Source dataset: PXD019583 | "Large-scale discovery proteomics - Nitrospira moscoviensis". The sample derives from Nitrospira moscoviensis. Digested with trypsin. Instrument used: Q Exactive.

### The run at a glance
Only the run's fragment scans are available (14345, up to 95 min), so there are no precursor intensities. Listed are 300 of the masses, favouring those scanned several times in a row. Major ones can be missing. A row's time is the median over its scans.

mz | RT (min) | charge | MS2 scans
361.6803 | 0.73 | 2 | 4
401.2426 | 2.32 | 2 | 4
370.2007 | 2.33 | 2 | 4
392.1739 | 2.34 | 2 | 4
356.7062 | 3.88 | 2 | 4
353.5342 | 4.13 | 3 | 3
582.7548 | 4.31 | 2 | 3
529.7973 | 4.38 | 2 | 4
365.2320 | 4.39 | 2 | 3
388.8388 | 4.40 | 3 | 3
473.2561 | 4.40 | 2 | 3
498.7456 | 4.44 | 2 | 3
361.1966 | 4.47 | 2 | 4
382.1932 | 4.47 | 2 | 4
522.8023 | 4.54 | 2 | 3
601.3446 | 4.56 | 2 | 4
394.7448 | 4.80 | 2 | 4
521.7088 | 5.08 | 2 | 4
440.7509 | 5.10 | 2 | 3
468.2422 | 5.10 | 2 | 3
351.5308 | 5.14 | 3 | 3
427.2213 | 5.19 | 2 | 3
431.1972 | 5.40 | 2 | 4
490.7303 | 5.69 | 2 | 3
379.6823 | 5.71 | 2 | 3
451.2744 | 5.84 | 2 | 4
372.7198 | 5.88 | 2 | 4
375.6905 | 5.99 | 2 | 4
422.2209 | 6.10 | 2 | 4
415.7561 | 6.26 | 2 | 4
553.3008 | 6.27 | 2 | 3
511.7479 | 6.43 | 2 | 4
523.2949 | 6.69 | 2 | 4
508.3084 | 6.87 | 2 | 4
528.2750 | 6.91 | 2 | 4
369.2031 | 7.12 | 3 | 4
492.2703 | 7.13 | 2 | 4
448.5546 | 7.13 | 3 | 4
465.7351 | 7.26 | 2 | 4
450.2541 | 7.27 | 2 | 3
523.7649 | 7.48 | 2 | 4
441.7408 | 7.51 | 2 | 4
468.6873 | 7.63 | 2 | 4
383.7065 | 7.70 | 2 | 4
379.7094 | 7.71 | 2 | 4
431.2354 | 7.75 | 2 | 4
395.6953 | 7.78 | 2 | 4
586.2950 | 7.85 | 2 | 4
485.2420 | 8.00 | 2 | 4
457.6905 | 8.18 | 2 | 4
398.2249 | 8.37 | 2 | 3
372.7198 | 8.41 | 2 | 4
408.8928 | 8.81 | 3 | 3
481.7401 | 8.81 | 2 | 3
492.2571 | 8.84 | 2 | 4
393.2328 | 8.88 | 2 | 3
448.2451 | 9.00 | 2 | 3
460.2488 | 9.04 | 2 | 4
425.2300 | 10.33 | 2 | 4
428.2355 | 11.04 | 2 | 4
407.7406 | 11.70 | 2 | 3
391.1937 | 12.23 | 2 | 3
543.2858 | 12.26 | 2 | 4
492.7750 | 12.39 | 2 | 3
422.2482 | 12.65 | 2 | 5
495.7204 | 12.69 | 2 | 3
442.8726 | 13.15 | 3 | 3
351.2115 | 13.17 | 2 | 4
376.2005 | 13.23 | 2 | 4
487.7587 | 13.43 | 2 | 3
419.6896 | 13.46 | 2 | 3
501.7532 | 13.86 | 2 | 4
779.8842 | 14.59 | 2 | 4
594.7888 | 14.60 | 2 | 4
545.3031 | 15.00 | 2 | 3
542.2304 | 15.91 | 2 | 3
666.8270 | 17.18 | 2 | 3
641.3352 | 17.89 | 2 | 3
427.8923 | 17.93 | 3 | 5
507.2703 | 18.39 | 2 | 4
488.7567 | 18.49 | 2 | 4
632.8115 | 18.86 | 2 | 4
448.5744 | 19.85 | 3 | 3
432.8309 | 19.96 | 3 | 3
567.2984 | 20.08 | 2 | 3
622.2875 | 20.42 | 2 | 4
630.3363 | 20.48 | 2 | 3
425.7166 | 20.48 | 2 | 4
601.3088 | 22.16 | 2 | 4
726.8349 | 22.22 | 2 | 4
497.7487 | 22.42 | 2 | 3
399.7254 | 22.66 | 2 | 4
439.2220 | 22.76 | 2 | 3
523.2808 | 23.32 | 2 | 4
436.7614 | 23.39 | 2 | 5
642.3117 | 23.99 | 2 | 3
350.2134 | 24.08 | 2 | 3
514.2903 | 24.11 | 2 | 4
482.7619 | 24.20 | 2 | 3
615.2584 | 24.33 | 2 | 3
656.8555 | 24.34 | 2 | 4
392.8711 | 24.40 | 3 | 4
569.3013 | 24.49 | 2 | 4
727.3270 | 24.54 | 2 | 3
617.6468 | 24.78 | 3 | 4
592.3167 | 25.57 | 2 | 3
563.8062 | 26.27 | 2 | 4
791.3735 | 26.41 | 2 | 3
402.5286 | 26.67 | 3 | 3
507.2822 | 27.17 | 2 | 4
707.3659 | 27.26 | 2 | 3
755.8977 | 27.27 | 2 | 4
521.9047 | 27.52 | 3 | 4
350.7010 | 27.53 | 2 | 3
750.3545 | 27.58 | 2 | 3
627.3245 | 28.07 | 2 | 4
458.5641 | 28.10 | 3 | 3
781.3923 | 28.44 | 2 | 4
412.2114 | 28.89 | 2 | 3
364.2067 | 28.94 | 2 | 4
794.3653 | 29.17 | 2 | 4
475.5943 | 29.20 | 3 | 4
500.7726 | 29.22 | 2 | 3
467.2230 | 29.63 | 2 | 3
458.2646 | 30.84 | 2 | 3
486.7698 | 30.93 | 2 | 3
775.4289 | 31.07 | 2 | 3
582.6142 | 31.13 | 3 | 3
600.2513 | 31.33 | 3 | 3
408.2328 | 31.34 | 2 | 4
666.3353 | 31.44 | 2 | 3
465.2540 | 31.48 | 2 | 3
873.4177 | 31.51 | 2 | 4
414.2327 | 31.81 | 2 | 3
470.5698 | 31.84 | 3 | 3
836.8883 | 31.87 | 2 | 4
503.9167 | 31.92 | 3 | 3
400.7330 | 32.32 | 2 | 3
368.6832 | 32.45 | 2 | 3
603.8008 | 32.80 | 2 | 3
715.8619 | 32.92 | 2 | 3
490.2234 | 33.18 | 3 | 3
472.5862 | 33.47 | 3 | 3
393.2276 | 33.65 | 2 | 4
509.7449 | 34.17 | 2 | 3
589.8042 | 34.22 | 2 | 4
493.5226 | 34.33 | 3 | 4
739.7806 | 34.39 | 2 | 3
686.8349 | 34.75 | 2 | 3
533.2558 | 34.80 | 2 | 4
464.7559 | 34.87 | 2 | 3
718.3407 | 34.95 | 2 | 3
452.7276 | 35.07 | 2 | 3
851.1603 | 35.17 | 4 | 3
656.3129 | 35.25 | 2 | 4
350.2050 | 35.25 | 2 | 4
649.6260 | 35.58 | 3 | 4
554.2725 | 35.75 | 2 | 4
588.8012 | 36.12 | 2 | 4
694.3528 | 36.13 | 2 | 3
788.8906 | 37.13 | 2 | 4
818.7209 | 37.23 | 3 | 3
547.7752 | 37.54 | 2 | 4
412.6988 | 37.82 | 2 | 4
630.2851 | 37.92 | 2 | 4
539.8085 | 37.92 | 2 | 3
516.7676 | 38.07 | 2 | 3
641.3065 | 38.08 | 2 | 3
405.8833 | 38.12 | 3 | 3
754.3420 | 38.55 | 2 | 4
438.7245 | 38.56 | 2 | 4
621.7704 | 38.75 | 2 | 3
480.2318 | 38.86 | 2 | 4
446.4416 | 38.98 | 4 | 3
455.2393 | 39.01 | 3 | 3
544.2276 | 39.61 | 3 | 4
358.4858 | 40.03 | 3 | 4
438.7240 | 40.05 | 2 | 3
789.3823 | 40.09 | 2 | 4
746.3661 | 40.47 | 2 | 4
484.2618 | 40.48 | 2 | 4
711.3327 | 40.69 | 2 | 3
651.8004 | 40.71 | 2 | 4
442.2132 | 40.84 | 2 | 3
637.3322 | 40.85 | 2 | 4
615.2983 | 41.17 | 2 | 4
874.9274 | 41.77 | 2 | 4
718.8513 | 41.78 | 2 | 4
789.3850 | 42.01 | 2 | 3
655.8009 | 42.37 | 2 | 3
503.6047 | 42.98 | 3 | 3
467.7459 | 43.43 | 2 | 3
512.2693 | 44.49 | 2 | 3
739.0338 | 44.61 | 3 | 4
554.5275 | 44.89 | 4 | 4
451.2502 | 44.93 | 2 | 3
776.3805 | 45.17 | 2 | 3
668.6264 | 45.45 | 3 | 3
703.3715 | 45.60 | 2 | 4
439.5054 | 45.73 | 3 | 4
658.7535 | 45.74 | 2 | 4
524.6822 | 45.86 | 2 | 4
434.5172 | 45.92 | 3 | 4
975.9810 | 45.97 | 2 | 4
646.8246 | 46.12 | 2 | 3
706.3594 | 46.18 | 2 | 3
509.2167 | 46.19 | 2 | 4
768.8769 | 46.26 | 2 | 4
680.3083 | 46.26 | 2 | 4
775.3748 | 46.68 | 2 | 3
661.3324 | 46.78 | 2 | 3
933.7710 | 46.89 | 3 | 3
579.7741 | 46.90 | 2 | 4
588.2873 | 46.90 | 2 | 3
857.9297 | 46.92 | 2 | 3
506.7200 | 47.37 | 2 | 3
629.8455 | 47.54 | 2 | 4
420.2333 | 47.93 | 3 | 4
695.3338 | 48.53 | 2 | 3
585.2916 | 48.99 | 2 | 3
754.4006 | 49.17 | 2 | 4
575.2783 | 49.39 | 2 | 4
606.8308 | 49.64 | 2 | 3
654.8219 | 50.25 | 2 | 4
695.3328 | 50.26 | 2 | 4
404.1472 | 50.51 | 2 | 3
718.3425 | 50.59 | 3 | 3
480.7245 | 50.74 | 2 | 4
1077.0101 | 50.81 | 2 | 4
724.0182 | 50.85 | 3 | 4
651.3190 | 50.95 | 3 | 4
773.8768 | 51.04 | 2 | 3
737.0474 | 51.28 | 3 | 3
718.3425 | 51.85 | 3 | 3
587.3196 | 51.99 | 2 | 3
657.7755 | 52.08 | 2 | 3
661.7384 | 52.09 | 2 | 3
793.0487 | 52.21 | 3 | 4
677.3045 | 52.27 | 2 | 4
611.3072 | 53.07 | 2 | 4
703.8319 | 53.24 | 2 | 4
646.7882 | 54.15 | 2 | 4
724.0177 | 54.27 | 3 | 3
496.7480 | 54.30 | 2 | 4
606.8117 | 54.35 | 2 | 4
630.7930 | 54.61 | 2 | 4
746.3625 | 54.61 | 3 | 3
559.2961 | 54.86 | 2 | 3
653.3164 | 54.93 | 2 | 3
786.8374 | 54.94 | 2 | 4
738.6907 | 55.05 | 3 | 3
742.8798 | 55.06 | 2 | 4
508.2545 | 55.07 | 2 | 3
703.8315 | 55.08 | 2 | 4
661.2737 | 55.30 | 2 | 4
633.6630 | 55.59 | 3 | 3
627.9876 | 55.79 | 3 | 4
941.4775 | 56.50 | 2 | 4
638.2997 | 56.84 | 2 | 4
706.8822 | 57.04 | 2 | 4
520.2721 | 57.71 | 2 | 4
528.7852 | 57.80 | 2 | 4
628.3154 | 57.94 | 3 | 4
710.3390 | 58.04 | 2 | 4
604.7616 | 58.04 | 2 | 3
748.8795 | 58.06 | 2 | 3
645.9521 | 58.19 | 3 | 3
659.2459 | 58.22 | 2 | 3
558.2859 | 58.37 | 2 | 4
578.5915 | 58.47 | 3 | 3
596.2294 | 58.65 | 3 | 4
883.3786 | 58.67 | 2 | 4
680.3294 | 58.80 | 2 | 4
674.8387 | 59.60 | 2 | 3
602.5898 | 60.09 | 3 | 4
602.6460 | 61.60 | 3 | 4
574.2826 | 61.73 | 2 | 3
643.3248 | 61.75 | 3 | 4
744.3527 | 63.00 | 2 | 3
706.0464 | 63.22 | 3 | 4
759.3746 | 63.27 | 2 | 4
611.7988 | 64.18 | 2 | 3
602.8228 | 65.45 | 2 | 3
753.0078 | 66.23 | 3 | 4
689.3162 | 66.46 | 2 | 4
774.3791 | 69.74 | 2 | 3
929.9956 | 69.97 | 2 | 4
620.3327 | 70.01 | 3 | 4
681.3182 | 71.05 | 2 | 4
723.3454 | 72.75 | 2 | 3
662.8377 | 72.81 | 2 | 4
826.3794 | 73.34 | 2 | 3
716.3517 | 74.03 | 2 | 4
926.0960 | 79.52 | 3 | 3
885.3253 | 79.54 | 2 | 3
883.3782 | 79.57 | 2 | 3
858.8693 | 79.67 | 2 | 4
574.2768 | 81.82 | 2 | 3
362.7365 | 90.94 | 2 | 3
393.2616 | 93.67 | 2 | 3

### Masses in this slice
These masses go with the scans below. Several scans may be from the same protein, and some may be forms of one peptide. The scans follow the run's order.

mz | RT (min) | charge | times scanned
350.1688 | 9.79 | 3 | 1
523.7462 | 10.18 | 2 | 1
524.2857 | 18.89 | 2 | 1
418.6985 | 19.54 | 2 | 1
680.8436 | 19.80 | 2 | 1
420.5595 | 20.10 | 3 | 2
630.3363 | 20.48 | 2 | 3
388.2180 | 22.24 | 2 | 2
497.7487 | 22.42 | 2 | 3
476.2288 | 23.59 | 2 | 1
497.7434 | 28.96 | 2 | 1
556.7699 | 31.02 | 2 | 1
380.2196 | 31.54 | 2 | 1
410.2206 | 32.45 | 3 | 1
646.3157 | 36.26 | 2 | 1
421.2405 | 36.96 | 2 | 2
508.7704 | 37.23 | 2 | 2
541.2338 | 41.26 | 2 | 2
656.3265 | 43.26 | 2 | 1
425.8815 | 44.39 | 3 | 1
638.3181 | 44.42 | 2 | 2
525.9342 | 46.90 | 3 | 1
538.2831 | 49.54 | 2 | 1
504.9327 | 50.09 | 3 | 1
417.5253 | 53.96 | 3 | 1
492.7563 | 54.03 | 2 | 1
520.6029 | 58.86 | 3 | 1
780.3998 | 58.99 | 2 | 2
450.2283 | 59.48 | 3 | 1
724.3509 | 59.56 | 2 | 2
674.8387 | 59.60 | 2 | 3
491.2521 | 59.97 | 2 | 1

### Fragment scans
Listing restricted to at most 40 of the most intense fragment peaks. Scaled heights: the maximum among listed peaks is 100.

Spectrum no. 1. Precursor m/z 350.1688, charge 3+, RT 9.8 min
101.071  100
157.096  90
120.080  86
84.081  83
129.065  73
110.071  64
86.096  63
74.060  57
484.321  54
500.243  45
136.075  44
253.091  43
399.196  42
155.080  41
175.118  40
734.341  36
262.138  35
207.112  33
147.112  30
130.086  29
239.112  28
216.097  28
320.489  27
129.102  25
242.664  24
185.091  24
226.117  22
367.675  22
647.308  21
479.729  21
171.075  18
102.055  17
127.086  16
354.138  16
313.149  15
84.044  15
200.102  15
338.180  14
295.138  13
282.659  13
Ions assigned: 101.07 GA-CO internal, 157.10 a2, 120.08 immonium F, 84.08 immonium K-NH3, 129.07 GA internal, 110.07 immonium H, 74.06 y1 2+, 500.24 y4, 253.09 HD internal, 399.20 y3, 155.08 PG internal, 734.34 y6, 262.14 y2, 147.11 y1, 130.09 y1-NH3, 239.11 TH internal, 216.10 GAS internal, 320.49 y9 3+, 129.10 y1-H2O, 185.09 b2, 226.12 PGA internal, 367.68 y6 2+, 647.31 y5, 127.09 PG-CO internal, 354.14 THD internal, 313.15 b4, 200.10 y3 2+, 295.14 b4-H2O
Proposed peptides:
- SPGASFTHDK isolated at M+2 99%
From: DNA-directed RNA polymerase subunit beta (rpoB, A0A0K2GAJ6)

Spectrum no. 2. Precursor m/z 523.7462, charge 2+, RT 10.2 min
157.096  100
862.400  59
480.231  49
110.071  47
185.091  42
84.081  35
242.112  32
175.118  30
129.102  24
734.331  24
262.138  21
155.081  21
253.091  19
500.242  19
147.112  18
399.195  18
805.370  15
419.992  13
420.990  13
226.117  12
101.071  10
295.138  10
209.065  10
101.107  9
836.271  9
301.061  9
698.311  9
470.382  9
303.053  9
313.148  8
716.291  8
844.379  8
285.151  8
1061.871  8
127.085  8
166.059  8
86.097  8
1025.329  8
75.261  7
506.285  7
Ions assigned: 157.10 a2, 862.40 y8, 480.23 y9 2+, 110.07 immonium H, 185.09 b2, 84.08 immonium K-NH3, 242.11 b3, 129.10 y1-H2O, 262.14 y2, 155.08 PG internal, 253.09 HD internal, 500.24 y4, 147.11 y1, 399.20 y3, 805.37 y7, 226.12 PGA internal, 295.14 b4-H2O, 101.11 immonium K, 313.15 b4, 285.15 a4, 127.09 PG-CO internal
Proposed peptides:
- SPGASFTHDK 99%
From: DNA-directed RNA polymerase subunit beta (rpoB, A0A0K2GAJ6)

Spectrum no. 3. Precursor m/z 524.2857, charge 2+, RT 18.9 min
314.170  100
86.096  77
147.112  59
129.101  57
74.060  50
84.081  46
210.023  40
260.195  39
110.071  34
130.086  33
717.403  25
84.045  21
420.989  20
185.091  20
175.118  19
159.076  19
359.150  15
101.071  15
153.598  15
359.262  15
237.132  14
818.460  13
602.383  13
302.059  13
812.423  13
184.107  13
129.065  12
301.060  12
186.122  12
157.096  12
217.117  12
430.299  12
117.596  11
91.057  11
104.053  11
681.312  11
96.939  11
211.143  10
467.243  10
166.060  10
Ions assigned: 86.10 immonium L/I, 147.11 y1, 129.10 y1-H2O, 74.06 immonium T, 84.08 immonium K-NH3, 260.20 y2, 130.09 y1-NH3, 717.40 y7, 101.07 a2, 359.26 y3, 818.46 y8, 602.38 y6, 129.07 b2, 430.30 y4
Proposed peptides:
- AGTTDTAAVIK 99%
From: Putative Leu/Ile/Val-binding protein, periplasmic-binding component of ABC transport system (NITMOv2_0197, A0A0K2G7P8)

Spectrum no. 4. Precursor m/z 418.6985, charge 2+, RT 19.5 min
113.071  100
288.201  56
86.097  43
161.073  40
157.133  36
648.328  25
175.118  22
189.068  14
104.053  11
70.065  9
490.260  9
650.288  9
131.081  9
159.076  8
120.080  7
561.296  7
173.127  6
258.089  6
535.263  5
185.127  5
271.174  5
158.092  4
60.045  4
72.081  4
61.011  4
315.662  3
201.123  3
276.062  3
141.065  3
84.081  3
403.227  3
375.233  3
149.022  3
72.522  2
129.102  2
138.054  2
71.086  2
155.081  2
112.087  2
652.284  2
Ions assigned: 288.20 y2, 86.10 immonium L/I, 161.07 a2, 648.33 y6, 175.12 y1, 189.07 b2, 104.05 immonium M, 490.26 y4, 131.08 SA-CO internal, 159.08 SA internal, 561.30 y5, 258.09 b3-H2O, 271.17 y2-NH3, 158.09 y1-NH3, 60.05 immonium S, 315.66 y6-H2O 2+, 141.07 SA-H2O internal, 403.23 y3, 112.09 immonium R-NH3
Proposed peptides:
- GMSASDLR 99%
From: Transcriptional regulator, AbrB family (NITMOv2_4304, A0A0K2GIC0)

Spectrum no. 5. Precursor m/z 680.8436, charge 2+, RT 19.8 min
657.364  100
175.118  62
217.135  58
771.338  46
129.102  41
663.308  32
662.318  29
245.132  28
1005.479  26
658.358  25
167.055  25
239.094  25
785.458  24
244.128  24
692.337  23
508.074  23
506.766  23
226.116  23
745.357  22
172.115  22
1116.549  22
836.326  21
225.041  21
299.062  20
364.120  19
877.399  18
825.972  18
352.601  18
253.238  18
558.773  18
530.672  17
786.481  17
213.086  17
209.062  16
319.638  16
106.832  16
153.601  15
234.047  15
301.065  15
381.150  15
Ions assigned: 657.36 y6, 175.12 y1, 217.14 a2, 245.13 b2, 785.46 y7, 1116.55 y10
Proposed peptides:
- MLSEDKPTGQVR 90%
From: Ribosomal RNA large subunit methyltransferase I (rlmI, A0A0K2GG23)

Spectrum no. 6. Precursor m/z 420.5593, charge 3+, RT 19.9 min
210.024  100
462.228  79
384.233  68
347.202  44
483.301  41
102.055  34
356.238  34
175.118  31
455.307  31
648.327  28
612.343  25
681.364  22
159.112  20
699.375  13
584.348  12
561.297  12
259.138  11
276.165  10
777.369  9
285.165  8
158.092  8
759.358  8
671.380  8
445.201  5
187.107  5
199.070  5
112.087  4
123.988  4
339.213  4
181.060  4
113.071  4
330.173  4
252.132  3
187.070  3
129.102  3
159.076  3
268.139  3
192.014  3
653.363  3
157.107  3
Ions assigned: 462.23 y4, 384.23 b4, 347.20 y3, 483.30 b5, 102.06 immonium E, 356.24 a4, 175.12 y1, 455.31 a5, 648.33 y6, 612.34 b6, 681.36 b7-H2O, 159.11 SV-CO internal, 699.38 b7, 584.35 a6, 561.30 y5, 259.14 y2-NH3, 276.17 y2, 777.37 y7, 285.17 b3, 158.09 y1-NH3, 759.36 y7-H2O, 671.38 a7, 445.20 y4-NH3, 187.11 SV internal, 112.09 immonium R-NH3, 330.17 y3-NH3, 187.07 DA internal, 159.08 DA-CO internal, 268.14 b3-NH3, 157.11 y1-H2O
Proposed peptides:
- RAGVVESVDATR 99%
From: DNA-directed RNA polymerase subunit beta (rpoB, A0A0K2GAJ6)

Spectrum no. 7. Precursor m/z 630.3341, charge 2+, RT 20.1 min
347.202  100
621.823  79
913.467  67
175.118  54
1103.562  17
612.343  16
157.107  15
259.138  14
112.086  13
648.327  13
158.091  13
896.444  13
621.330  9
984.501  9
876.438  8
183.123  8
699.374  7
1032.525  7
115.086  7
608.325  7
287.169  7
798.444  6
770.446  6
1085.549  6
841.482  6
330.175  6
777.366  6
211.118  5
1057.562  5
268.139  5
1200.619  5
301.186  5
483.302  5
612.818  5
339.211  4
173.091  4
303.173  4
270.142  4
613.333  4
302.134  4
Same neutral mass as scan 6, in a different charge state and at about the same time. Recurring here: scan 6's b5, b6, b7, y1, y3, y6 and y7.
Ions assigned: 347.20 y3, 621.82 parent-NH3 2+, 913.47 b9, 175.12 y1, 1103.56 y11, 612.34 b6, 157.11 y1-H2O, 259.14 y2-NH3, 112.09 immonium R-NH3, 648.33 y6, 158.09 y1-NH3, 896.44 b9-NH3, 621.33 parent-H2O 2+, 984.50 b10, 876.44 y8, 699.37 b7, 1032.53 y10, 798.44 b8, 770.45 a8, 1085.55 b11, 330.18 y3-NH3, 777.37 y7, 211.12 b2-NH3, 1057.56 a11, 268.14 b3-NH3, 483.30 b5, 173.09 AT internal, 302.13 SVD internal
Proposed peptides:
- RAGVVESVDATR 99%
From: DNA-directed RNA polymerase subunit beta (rpoB, A0A0K2GAJ6)

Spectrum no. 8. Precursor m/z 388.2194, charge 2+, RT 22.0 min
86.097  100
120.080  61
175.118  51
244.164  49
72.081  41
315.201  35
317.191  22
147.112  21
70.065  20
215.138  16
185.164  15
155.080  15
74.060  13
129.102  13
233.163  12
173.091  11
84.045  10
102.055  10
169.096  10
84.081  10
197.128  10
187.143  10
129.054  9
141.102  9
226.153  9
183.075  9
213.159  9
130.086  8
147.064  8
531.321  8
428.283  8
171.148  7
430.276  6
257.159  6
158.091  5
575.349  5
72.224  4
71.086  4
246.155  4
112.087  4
Ions assigned: 86.10 immonium L/I, 120.08 immonium F, 244.16 y2, 315.20 y3, 147.11 y1, 70.07 immonium P, 129.10 y1-H2O, 173.09 a2, 84.05 immonium E-H2O, 102.06 a1, 169.10 AP internal, 84.08 immonium K-NH3, 141.10 AP-CO internal, 226.15 y2-H2O, 183.08 b2-H2O, 130.09 y1-NH3, 428.28 y4, 575.35 y5
Proposed peptides:
- EAFIAPK 98%
From: DNA polymerase I (polA, A0A0K2GIU7)

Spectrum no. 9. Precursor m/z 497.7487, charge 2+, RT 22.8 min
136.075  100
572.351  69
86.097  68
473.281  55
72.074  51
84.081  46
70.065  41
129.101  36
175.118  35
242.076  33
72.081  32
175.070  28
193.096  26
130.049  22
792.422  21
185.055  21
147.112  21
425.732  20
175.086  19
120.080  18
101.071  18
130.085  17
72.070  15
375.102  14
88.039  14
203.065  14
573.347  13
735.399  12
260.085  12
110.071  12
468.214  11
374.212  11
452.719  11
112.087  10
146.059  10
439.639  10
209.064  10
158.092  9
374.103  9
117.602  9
Ions assigned: 136.08 immonium Y, 572.35 y5, 473.28 y4, 175.12 y1, 242.08 b3-H2O, 72.08 immonium V, 175.07 a2, 792.42 y7, 185.06 b2-H2O, 101.07 immonium Q, 88.04 a1, 203.07 b2, 260.09 b3, 374.21 y3, 112.09 immonium R-NH3, 158.09 y1-NH3
Proposed peptides:
- DSGYVVQAR 99%
From: DNA-directed RNA polymerase subunit beta (rpoB, A0A0K2GAJ6)

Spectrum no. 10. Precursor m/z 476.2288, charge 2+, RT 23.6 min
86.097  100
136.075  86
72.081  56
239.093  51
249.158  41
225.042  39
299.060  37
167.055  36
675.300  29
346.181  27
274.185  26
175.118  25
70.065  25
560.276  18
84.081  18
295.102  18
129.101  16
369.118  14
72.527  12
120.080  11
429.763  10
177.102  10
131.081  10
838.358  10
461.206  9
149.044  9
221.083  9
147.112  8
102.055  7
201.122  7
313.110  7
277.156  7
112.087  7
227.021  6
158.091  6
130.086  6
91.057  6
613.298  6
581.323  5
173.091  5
Ions assigned: 86.10 immonium L/I, 136.08 immonium Y, 72.08 immonium V, 249.16 a2, 675.30 y6, 346.18 y3, 175.12 y1, 560.28 y5, 838.36 y7, 461.21 y4, 277.16 b2, 112.09 immonium R-NH3, 158.09 y1-NH3
Proposed peptides:
- LYDVDGNR 99%
From: Glutamate-1-semialdehyde 2,1-aminomutase (hemL, A0A0K2GJ57)

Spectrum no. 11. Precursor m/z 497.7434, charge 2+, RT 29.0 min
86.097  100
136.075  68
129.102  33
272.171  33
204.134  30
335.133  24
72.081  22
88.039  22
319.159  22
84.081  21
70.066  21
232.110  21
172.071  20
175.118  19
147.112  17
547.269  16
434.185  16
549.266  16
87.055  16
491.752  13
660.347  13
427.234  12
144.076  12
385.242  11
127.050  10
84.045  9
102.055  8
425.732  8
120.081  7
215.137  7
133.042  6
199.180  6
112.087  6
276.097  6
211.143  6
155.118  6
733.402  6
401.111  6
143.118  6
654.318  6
Ions assigned: 86.10 immonium L/I, 136.08 immonium Y, 129.10 y1-H2O, 204.13 y2, 335.13 b3, 88.04 immonium D, 319.16 y3, 84.08 immonium K-NH3, 172.07 b2, 147.11 y1, 547.27 y5, 434.19 y4, 87.06 a1, 660.35 y6, 144.08 a2
Proposed peptides:
- NGYIIDN[Deamidated]GK 99%
From: Uncharacterized protein (NITMOv2_3097, A0A0K2GEW9)

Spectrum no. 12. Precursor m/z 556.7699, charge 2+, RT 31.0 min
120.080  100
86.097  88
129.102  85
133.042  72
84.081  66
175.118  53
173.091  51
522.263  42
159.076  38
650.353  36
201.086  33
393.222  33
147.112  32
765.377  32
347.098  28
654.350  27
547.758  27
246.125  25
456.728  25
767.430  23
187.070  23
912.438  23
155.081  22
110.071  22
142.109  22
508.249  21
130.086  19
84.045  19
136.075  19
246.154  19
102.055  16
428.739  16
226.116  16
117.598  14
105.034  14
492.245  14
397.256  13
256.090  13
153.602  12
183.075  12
Ions assigned: 120.08 immonium F, 84.08 immonium K-NH3, 175.12 y1, 173.09 a2, 522.26 y4, 650.35 y5, 201.09 b2, 393.22 y3, 765.38 y6, 547.76 parent-H2O 2+, 456.73 y7 2+, 912.44 y7, 84.05 immonium E-H2O, 246.15 y2, 102.06 a1, 492.25 y8 2+, 183.08 b2-H2O
Proposed peptides:
- EAFDKEFAR 99%
From: Uncharacterized protein (NITMOv2_1049, A0A0K2G967)

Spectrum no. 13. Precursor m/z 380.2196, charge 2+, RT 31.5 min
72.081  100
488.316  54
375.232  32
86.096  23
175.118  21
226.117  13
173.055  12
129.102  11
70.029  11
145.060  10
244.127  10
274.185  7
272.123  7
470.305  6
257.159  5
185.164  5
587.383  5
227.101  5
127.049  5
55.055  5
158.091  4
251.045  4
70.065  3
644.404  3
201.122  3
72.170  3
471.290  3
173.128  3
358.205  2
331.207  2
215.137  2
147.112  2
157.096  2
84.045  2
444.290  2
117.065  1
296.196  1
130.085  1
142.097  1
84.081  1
Ions assigned: 72.08 immonium V, 488.32 y4, 375.23 y3, 86.10 immonium L/I, 175.12 y1, 173.06 b2, 129.10 GV-CO internal, 145.06 a2, 244.13 a3, 274.19 y2, 272.12 b3, 470.31 y4-H2O, 257.16 y2-NH3, 587.38 y5, 158.09 y1-NH3, 644.40 y6, 201.12 TV internal, 471.29 y4-NH3, 173.13 TV-CO internal, 358.21 y3-NH3, 215.14 LT internal, 157.10 GV internal
Proposed peptides:
- N[Deamidated]GVLTVR 99%
From: Heat shock protein, Hsp20 family (NITMOv2_2172, A0A0K2GCK4)

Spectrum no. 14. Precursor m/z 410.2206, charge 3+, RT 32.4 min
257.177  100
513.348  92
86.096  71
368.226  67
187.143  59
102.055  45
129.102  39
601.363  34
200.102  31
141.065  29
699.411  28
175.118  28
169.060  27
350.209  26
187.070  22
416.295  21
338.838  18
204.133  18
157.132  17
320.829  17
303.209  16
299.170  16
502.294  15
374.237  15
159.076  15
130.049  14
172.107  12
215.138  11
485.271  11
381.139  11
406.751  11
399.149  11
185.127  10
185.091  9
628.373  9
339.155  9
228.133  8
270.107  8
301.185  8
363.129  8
Ions assigned: 257.18 y4 2+, 513.35 y4, 86.10 immonium L/I, 187.14 TI-CO internal, 102.06 a1, 699.41 y6, 175.12 y1, 169.06 b2-H2O, 350.21 y6 2+, 187.07 b2, 416.30 y3, 157.13 IA-CO internal, 303.21 y2, 159.08 a2, 215.14 TI internal, 406.75 y7 2+, 399.15 b4-H2O, 185.13 IA internal, 628.37 y5
Proposed peptides:
- EGETIADPLKR 99%
From: General secretion pathway protein F (gspF, A0A0K2GC48)

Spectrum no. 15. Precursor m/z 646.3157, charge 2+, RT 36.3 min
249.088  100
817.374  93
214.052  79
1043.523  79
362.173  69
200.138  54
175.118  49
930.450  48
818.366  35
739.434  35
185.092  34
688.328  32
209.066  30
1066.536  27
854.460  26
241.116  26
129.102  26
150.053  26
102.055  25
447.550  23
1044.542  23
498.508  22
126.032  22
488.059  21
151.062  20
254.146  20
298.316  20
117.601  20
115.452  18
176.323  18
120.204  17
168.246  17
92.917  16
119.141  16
Ions assigned: 249.09 b2, 817.37 y7, 1043.52 y9, 362.17 b3, 175.12 y1, 930.45 y8, 185.09 b2-CH4SO, 688.33 y6, 102.06 immonium E
Proposed peptides:
- TM[Oxidation]LIEQAENAR 99%
From: DNA polymerase I (polA, A0A0K2GIU7)

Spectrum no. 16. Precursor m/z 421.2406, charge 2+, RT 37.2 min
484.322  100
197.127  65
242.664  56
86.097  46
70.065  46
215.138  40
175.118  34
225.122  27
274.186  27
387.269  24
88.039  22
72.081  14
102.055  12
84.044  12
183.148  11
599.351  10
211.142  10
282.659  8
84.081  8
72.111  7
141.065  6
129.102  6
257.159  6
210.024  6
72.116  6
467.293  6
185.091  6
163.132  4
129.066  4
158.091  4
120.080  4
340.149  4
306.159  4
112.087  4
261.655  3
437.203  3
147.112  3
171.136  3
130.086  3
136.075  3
Ions assigned: 484.32 y4, 242.66 y4 2+, 86.10 immonium L/I, 70.07 immonium P, 215.14 a2, 175.12 y1, 225.12 b2-H2O, 274.19 y2, 387.27 y3, 88.04 immonium D, 72.08 immonium V, 102.06 a1, 84.04 immonium E-H2O, 183.15 PL-CO internal, 599.35 y5, 211.14 PL internal, 257.16 y2-NH3, 467.29 y4-NH3, 158.09 y1-NH3, 340.15 b3-H2O, 112.09 immonium R-NH3, 437.20 b4-H2O
Proposed peptides:
- ELDPLVR 99%
From: Uncharacterized protein (NITMOv2_1432, A0A0K2GAE9)

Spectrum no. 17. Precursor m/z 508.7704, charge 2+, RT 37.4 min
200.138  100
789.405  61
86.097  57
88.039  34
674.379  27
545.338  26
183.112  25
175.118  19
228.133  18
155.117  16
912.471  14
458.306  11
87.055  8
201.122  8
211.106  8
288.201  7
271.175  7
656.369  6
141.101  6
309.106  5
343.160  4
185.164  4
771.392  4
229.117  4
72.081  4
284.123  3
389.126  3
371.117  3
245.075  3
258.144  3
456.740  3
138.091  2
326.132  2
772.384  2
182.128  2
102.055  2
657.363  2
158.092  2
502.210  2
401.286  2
Ions assigned: 200.14 a2, 789.41 y7, 86.10 immonium L/I, 88.04 immonium D, 674.38 y6, 545.34 y5, 175.12 y1, 228.13 b2, 458.31 y4, 87.06 a1, 201.12 LD-CO internal, 211.11 b2-NH3, 288.20 y2, 271.18 y2-NH3, 656.37 y6-H2O, 343.16 b3, 771.39 y7-H2O, 229.12 LD internal, 389.13 DESG internal, 245.08 DE internal, 258.14 SGI internal, 326.13 b3-NH3, 772.38 y7-NH3, 102.06 immonium E, 158.09 y1-NH3, 401.29 y3
Proposed peptides:
- NLDESGIIR 99%
From: DNA-directed RNA polymerase subunit beta (rpoB, A0A0K2GAJ6)

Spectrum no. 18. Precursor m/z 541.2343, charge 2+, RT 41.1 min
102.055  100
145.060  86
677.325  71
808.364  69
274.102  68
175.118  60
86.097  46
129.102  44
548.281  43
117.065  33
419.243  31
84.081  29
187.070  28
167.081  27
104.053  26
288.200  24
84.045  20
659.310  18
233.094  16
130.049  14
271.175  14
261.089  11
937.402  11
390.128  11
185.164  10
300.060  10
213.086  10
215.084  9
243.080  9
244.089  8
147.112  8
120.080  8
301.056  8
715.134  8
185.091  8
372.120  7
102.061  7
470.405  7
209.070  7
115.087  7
Ions assigned: 102.06 immonium E, 145.06 b2, 677.33 y5, 808.36 y6, 274.10 b3, 175.12 y1, 86.10 immonium L/I, 548.28 y4, 117.07 a2, 419.24 y3, 187.07 GE internal, 104.05 immonium M, 288.20 y2, 84.05 immonium E-H2O, 659.31 y5-H2O, 233.09 EM-CO internal, 271.18 y2-NH3, 261.09 EM internal, 937.40 y7, 390.13 EME internal, 243.08 EM-H2O internal, 372.12 EME-H2O internal
Proposed peptides:
- SGEMEEMLR 99%
From: General secretion pathway protein F (gspF, A0A0K2GC48)

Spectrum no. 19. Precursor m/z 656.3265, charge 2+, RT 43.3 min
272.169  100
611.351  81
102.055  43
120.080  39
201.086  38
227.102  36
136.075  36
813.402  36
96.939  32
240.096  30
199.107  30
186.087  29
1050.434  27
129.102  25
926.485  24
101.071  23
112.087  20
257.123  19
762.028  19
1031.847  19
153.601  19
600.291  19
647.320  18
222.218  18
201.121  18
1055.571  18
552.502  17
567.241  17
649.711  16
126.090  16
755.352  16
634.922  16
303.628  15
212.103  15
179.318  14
Ions assigned: 272.17 y2, 611.35 y5, 102.06 immonium E, 813.40 y7, 240.10 b3-NH3, 186.09 b2, 926.49 y8, 101.07 a1, 112.09 immonium R-NH3, 257.12 b3, 647.32 parent-H2O 2+
Proposed peptides:
- QGAEISDLPEPR 99%
From: FemAB-related protein, PEP-CTERM system-associated (NITMOv2_3398, A0A0K2GFP8)

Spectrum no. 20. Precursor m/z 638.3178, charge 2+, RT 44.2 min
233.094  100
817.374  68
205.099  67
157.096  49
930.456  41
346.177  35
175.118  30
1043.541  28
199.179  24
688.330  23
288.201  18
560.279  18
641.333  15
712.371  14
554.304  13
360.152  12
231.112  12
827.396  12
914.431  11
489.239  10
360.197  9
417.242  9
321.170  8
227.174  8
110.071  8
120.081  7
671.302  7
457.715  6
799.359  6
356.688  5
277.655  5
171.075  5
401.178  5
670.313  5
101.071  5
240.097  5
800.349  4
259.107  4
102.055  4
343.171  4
Compared with scan 15, the neutral mass is about 16.00 Da lighter. Shared peaks include that scan's y1, y6, y7, y8 and y9. Shifted by that mass: that scan's b2 to 233.09, b3 to 346.18.
Ions assigned: 233.09 b2, 817.37 y7, 205.10 a2, 930.46 y8, 346.18 b3, 175.12 y1, 1043.54 y9, 199.18 LI-CO internal, 688.33 y6, 560.28 y5, 489.24 y4, 360.20 y3, 227.17 LI internal, 671.30 y6-NH3, 799.36 y7-H2O, 101.07 immonium Q, 800.35 y7-NH3, 102.06 immonium E, 343.17 y3-NH3
Proposed peptides:
- TMLIEQAENAR 99%
From: DNA polymerase I (polA, A0A0K2GIU7)

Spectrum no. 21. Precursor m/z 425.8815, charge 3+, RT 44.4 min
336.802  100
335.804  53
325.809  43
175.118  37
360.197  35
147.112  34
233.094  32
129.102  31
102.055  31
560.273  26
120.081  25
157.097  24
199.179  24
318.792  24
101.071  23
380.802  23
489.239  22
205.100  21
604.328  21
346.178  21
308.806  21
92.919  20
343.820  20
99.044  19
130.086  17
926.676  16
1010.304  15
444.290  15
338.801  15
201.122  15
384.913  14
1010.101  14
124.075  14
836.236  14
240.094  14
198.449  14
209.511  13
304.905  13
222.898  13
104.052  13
Same neutral mass as scan 20, at another charge and at about the same time. Shared peaks include that scan's b2, b3, y1, y3, y4 and y5.
Ions assigned: 175.12 y1, 360.20 y3, 233.09 b2, 102.06 immonium E, 560.27 y5, 101.07 immonium Q, 489.24 y4, 205.10 a2, 346.18 b3, 104.05 immonium M
Proposed peptides:
- TMLIEQAENAR 99%
From: DNA polymerase I (polA, A0A0K2GIU7)

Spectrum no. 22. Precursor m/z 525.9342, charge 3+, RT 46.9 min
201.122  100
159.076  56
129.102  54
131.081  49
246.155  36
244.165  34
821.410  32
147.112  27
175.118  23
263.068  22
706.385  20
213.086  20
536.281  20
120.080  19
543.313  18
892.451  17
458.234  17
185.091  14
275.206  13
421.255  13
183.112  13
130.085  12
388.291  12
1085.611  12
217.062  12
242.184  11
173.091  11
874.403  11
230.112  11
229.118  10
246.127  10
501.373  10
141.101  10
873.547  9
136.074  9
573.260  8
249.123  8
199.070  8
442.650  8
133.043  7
Ions assigned: 201.12 a2, 129.10 y1-H2O, 147.11 y1, 543.31 y10 2+, 275.21 y2, 130.09 y1-NH3, 388.29 y3, 1085.61 y10, 229.12 b2, 501.37 y4, 873.55 y8
Proposed peptides:
- DLM[Oxidation]DPDTGDVILKK 99%
From: DNA-directed RNA polymerase subunit beta (rpoB, A0A0K2GAJ6)

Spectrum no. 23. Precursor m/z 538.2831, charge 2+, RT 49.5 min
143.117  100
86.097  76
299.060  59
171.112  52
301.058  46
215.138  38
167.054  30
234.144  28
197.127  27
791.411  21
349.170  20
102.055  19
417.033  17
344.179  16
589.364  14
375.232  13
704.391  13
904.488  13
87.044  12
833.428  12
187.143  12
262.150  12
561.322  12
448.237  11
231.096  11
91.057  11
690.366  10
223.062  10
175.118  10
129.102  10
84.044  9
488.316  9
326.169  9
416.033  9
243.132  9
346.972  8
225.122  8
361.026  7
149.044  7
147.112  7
Ions assigned: 86.10 immonium L/I, 215.14 a2, 102.06 a1, 344.18 a3, 589.36 y5, 375.23 y3, 704.39 y6, 833.43 y7, 262.15 y2, 175.12 y1, 84.04 immonium E-H2O, 488.32 y4, 243.13 b2, 225.12 b2-H2O
Proposed peptides:
- ELEDTLLSR 99%
From: Exopolyphosphatase (gppA, A0A0K2GAY6)
Likely also present: AVLTELVDSK (2+, m/z 537.80): 147.11 y1, 171.11 b2, 234.14 y2, 349.17 y3, 448.24 y4, 561.32 y5, 690.37 y6, 791.41 y7, 904.49 y8

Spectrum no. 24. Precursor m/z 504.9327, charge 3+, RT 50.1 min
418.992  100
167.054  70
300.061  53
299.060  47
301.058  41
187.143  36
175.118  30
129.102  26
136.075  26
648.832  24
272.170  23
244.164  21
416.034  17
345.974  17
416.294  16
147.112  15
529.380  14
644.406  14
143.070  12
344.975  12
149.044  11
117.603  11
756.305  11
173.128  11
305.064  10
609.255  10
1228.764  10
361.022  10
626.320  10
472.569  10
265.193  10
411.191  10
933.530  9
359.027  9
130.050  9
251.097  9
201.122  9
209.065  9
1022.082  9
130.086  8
Ions assigned: 175.12 y1, 416.29 y3, 529.38 y4, 644.41 y5, 756.31 b7, 609.26 b6-H2O, 265.19 y4 2+, 411.19 b4
Proposed peptides:
- PPSESEELDLLKR 90%
From: Uncharacterized protein (NITMOv2_4335, A0A0K2GIE9)

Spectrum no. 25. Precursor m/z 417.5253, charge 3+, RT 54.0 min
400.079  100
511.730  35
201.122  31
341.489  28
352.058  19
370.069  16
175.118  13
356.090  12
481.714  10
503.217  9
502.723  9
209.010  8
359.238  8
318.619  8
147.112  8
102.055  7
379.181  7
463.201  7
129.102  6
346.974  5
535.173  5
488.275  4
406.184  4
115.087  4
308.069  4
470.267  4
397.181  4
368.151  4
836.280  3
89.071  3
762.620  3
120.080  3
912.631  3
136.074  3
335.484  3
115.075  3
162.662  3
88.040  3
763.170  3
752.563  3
Ions assigned: 511.73 y9 2+, 201.12 a2, 341.49 y9 3+, 175.12 y1, 503.22 y9-NH3 2+, 502.72 y9-H2O 2+, 359.24 y3, 102.06 immonium E, 379.18 y10 3+, 463.20 y8 2+, 488.28 y4, 406.18 y7 2+, 470.27 y4-H2O, 397.18 y7-H2O 2+, 88.04 a1
Proposed peptides:
- DIPNVGEEALR and a calcium ion in place of two protons (+37.947 Da), position not fixed by the fragments 90%
From: DNA-directed RNA polymerase subunit beta (rpoB, A0A0K2GAJ6)

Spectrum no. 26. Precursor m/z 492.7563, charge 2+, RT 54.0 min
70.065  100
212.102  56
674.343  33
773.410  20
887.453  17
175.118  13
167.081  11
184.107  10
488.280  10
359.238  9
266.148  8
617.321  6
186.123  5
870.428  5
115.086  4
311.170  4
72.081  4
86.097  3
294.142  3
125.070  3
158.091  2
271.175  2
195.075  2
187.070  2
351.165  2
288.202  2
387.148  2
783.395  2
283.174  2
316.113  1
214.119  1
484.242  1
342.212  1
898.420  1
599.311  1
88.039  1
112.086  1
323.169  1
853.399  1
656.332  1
Against scan 25, this peptide measures about 266.06 Da lighter. The peaks in common include scan 25's y1, y3 and y4.
Ions assigned: 70.07 immonium P, 212.10 b2, 674.34 y6, 773.41 y7, 887.45 y8, 175.12 y1, 184.11 a2, 488.28 y4, 359.24 y3, 617.32 y5, 186.12 NV-CO internal, 870.43 y8-NH3, 311.17 b3, 72.08 immonium V, 86.10 immonium L/I, 294.14 b3-NH3, 158.09 y1-NH3, 271.18 y2-NH3, 195.08 b2-NH3, 187.07 GE internal, 351.17 b4-NH3, 288.20 y2, 387.15 GEEA internal, 283.17 a3, 316.11 GEE internal, 214.12 NV internal, 484.24 parent-NH3 2+, 342.21 y3-NH3, 599.31 y5-H2O, 112.09 immonium R-NH3, 656.33 y6-H2O
Proposed peptides:
- PNVGEEALR 99%
From: DNA-directed RNA polymerase subunit beta (rpoB, A0A0K2GAJ6)

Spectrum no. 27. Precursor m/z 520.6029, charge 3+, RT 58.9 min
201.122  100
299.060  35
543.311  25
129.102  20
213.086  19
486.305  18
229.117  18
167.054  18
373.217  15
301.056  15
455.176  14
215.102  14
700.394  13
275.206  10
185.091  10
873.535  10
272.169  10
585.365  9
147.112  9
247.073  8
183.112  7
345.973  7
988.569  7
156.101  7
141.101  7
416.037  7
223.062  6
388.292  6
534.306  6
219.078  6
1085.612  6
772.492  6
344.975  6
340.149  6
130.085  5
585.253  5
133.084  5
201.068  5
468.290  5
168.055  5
Compared with scan 22, the neutral mass is about 15.99 Da lighter. The peaks in common include that scan's b2, y1, y2, y3, y8, y10 and y10 2+.
Ions assigned: 201.12 a2, 543.31 y10 2+, 129.10 y1-H2O, 213.09 DP internal, 229.12 b2, 215.10 DV internal, 275.21 y2, 185.09 DP-CO internal, 873.54 y8, 147.11 y1, 247.07 MD internal, 988.57 y9, 388.29 y3, 534.31 y10-H2O 2+, 219.08 MD-CO internal, 1085.61 y10, 772.49 y7, 130.09 y1-NH3
Proposed peptides:
- DLMDPDTGDVILKK 99%
From: DNA-directed RNA polymerase subunit beta (rpoB, A0A0K2GAJ6)

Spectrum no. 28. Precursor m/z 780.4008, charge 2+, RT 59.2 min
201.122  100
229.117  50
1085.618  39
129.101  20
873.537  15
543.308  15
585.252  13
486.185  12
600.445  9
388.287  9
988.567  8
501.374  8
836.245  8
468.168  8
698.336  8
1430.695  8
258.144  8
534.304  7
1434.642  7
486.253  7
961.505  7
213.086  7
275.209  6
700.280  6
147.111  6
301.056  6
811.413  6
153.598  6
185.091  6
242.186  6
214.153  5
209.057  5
The same neutral mass as scan 27, at another charge and at about the same time. The peaks in common include that scan's b2, y1, y2, y3, y8, y9, y10 and y10 2+.
Ions assigned: 201.12 a2, 229.12 b2, 1085.62 y10, 129.10 y1-H2O, 873.54 y8, 543.31 y10 2+, 585.25 PDTGDV internal, 486.19 PDTGD internal, 600.45 y5, 388.29 y3, 988.57 y9, 501.37 y4, 698.34 b13-H2O 2+, 534.30 y10-H2O 2+, 213.09 DP internal, 275.21 y2, 147.11 y1, 185.09 DP-CO internal, 242.19 LK internal
Proposed peptides:
- DLMDPDTGDVILKK 99%
From: DNA-directed RNA polymerase subunit beta (rpoB, A0A0K2GAJ6)

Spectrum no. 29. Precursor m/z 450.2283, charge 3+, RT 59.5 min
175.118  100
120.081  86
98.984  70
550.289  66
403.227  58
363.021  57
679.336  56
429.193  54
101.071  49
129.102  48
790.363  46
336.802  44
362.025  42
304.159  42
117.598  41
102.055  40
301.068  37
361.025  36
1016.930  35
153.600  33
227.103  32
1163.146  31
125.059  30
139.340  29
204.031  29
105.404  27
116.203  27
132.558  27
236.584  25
Ions assigned: 175.12 y1, 120.08 immonium F, 550.29 y4, 403.23 y3, 679.34 y5, 429.19 b4, 101.07 immonium Q, 790.36 y6-NH3, 304.16 y2, 102.06 immonium E, 227.10 b2
Proposed peptides:
- PETTLQEFVER 99%
From: DNA-directed RNA polymerase subunit beta (rpoB, A0A0K2GAJ6)

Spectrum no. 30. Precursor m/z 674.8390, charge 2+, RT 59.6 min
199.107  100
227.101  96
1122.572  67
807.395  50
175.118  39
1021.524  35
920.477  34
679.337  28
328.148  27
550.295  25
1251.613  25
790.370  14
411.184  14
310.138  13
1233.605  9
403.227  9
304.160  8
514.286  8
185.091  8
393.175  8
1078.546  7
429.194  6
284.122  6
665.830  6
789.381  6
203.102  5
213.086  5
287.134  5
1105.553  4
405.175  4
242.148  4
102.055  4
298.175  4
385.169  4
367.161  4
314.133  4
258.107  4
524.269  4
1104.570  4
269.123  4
The same neutral mass as scan 29, in a different charge state and at about the same time. The peaks in common include scan 29's b2, b4, y1, y2, y3, y4 and y5.
Ions assigned: 199.11 a2, 227.10 b2, 1122.57 y9, 807.40 y6, 175.12 y1, 1021.52 y8, 920.48 y7, 679.34 y5, 328.15 b3, 550.30 y4, 1251.61 y10, 790.37 y6-NH3, 411.18 b4-H2O, 310.14 b3-H2O, 1233.61 y10-H2O, 403.23 y3, 304.16 y2, 185.09 TT-H2O internal, 429.19 b4, 665.83 parent-H2O 2+, 789.38 y6-H2O, 203.10 TT internal, 287.13 y2-NH3, 1105.55 y9-NH3, 405.18 QEF internal, 242.15 LQ internal, 102.06 immonium E, 258.11 QE internal, 524.27 b5-H2O, 1104.57 y9-H2O
Proposed peptides:
- PETTLQEFVER 99%
From: DNA-directed RNA polymerase subunit beta (rpoB, A0A0K2GAJ6)

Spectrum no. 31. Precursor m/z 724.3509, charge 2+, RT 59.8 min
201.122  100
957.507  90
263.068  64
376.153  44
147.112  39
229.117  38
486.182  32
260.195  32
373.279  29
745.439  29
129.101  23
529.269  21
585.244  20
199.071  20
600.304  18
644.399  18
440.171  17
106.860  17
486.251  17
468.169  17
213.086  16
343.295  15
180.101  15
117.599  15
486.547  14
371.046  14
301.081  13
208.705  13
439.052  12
Against scan 22, the neutral mass is about 128.09 Da lighter. The peaks in common include scan 22's b2 and y1. Moved by the same mass: scan 22's y3 to 260.20 (y2 here), y4 to 373.28 (y3 here), y8 to 745.44 (y7 here), y10 to 957.51 (y9 here).
Ions assigned: 201.12 a2, 957.51 y9, 263.07 M[Oxidation]D internal, 376.15 b3, 147.11 y1, 229.12 b2, 486.18 PDTGD internal, 260.20 y2, 373.28 y3, 745.44 y7, 129.10 y1-H2O, 585.24 PDTGDV internal, 644.40 y6, 213.09 DP internal
Proposed peptides:
- DLM[Oxidation]DPDTGDVILK 99%
From: DNA-directed RNA polymerase subunit beta (rpoB, A0A0K2GAJ6)

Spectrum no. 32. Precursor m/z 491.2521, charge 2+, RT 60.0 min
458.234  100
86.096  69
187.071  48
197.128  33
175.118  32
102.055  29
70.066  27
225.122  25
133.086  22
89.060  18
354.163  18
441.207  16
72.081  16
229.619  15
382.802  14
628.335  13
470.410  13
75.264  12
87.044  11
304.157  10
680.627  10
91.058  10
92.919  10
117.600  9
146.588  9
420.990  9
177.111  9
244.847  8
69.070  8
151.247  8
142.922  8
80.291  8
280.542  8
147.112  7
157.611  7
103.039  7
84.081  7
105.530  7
Ions assigned: 458.23 y4, 86.10 immonium L/I, 187.07 EG internal, 197.13 a2, 175.12 y1, 102.06 immonium E, 70.07 immonium P, 225.12 b2, 354.16 b3, 441.21 y4-NH3, 229.62 y4 2+, 628.34 y6, 304.16 y2
Proposed peptides:
- [Gln->pyro-Glu]-QLEGLPGER 98%
From: Ribosomal RNA large subunit methyltransferase I (rlmI, A0A0K2GG23)

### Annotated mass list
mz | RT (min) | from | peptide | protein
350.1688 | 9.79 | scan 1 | SPGASFTHDK isolated at M+2 | rpoB
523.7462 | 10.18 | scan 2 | SPGASFTHDK | rpoB
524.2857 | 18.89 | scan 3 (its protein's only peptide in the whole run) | AGTTDTAAVIK | Putative Leu/Ile/Val-binding protein, periplasmic-binding component of ABC transport system (A0A0K2G7P8) (rests on one peptide)
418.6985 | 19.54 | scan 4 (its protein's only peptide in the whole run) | GMSASDLR | Transcriptional regulator, AbrB family (A0A0K2GIC0) (rests on one peptide)
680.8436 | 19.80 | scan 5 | MLSEDKPTGQVR | rlmI
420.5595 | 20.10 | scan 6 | RAGVVESVDATR | rpoB
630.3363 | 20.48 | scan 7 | RAGVVESVDATR | rpoB
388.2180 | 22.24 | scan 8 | EAFIAPK | polA
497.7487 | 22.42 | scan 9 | DSGYVVQAR | rpoB
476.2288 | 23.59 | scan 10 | LYDVDGNR | hemL
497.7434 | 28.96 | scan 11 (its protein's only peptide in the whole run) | NGYIIDN[Deamidated]GK | Uncharacterized protein (A0A0K2GEW9) (rests on one peptide)
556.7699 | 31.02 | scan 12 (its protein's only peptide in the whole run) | EAFDKEFAR | Uncharacterized protein (A0A0K2G967) (rests on one peptide)
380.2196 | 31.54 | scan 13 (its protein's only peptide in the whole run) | N[Deamidated]GVLTVR | Heat shock protein, Hsp20 family (A0A0K2GCK4) (rests on one peptide)
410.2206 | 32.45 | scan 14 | EGETIADPLKR | gspF
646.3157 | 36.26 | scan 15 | TM[Oxidation]LIEQAENAR | polA
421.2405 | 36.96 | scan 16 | ELDPLVR | Uncharacterized protein (A0A0K2GAE9)
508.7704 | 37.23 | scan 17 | NLDESGIIR | rpoB
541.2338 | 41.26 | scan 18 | SGEMEEMLR | gspF
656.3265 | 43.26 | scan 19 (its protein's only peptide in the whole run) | QGAEISDLPEPR | FemAB-related protein, PEP-CTERM system-associated (A0A0K2GFP8) (rests on one peptide)
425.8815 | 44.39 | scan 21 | TMLIEQAENAR | polA
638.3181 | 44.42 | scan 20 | TMLIEQAENAR | polA
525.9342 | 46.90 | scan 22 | DLM[Oxidation]DPDTGDVILKK | rpoB
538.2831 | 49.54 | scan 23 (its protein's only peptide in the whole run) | ELEDTLLSR | gppA (rests on one peptide)
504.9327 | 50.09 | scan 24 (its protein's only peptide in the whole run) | PPSESEELDLLKR | Uncharacterized protein (A0A0K2GIE9) (rests on one peptide)
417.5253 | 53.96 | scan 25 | DIPNVGEEALR with a calcium ion in place of two protons (+37.947 Da) (unlocalised) | rpoB
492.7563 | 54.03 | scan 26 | PNVGEEALR | rpoB
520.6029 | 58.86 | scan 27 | DLMDPDTGDVILKK | rpoB
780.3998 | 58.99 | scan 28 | DLMDPDTGDVILKK | rpoB
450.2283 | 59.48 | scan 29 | PETTLQEFVER | rpoB
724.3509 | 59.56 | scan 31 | DLM[Oxidation]DPDTGDVILK | rpoB
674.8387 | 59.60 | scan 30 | PETTLQEFVER | rpoB
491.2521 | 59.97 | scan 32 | [Gln->pyro-Glu]-QLEGLPGER | rlmI

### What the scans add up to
- Scans 1, 2, 6, 7, 9, 17, 22, 25, 26, 27, 28, 29, 30 and 31: 9 peptides of DNA-directed RNA polymerase subunit beta (rpoB, A0A0K2GAJ6). These scans cover residues 2-12, 158-167, 718-738, 861-880 and 995-1008 of its 1318 residues.
- Scans 5 and 32: 2 peptides of Ribosomal RNA large subunit methyltransferase I (rlmI, A0A0K2GG23). These scans cover residues 1-12 and 165-173 of its 396 residues.
- Scans 8, 15, 20 and 21: 2 peptides of DNA polymerase I (polA, A0A0K2GIU7). These scans cover residues 223-233 and 637-643 of its 878 residues.
- Scans 14 and 18: 2 peptides of General secretion pathway protein F (gspF, A0A0K2GC48). These scans cover residues 322-332 and 350-358 of its 410 residues.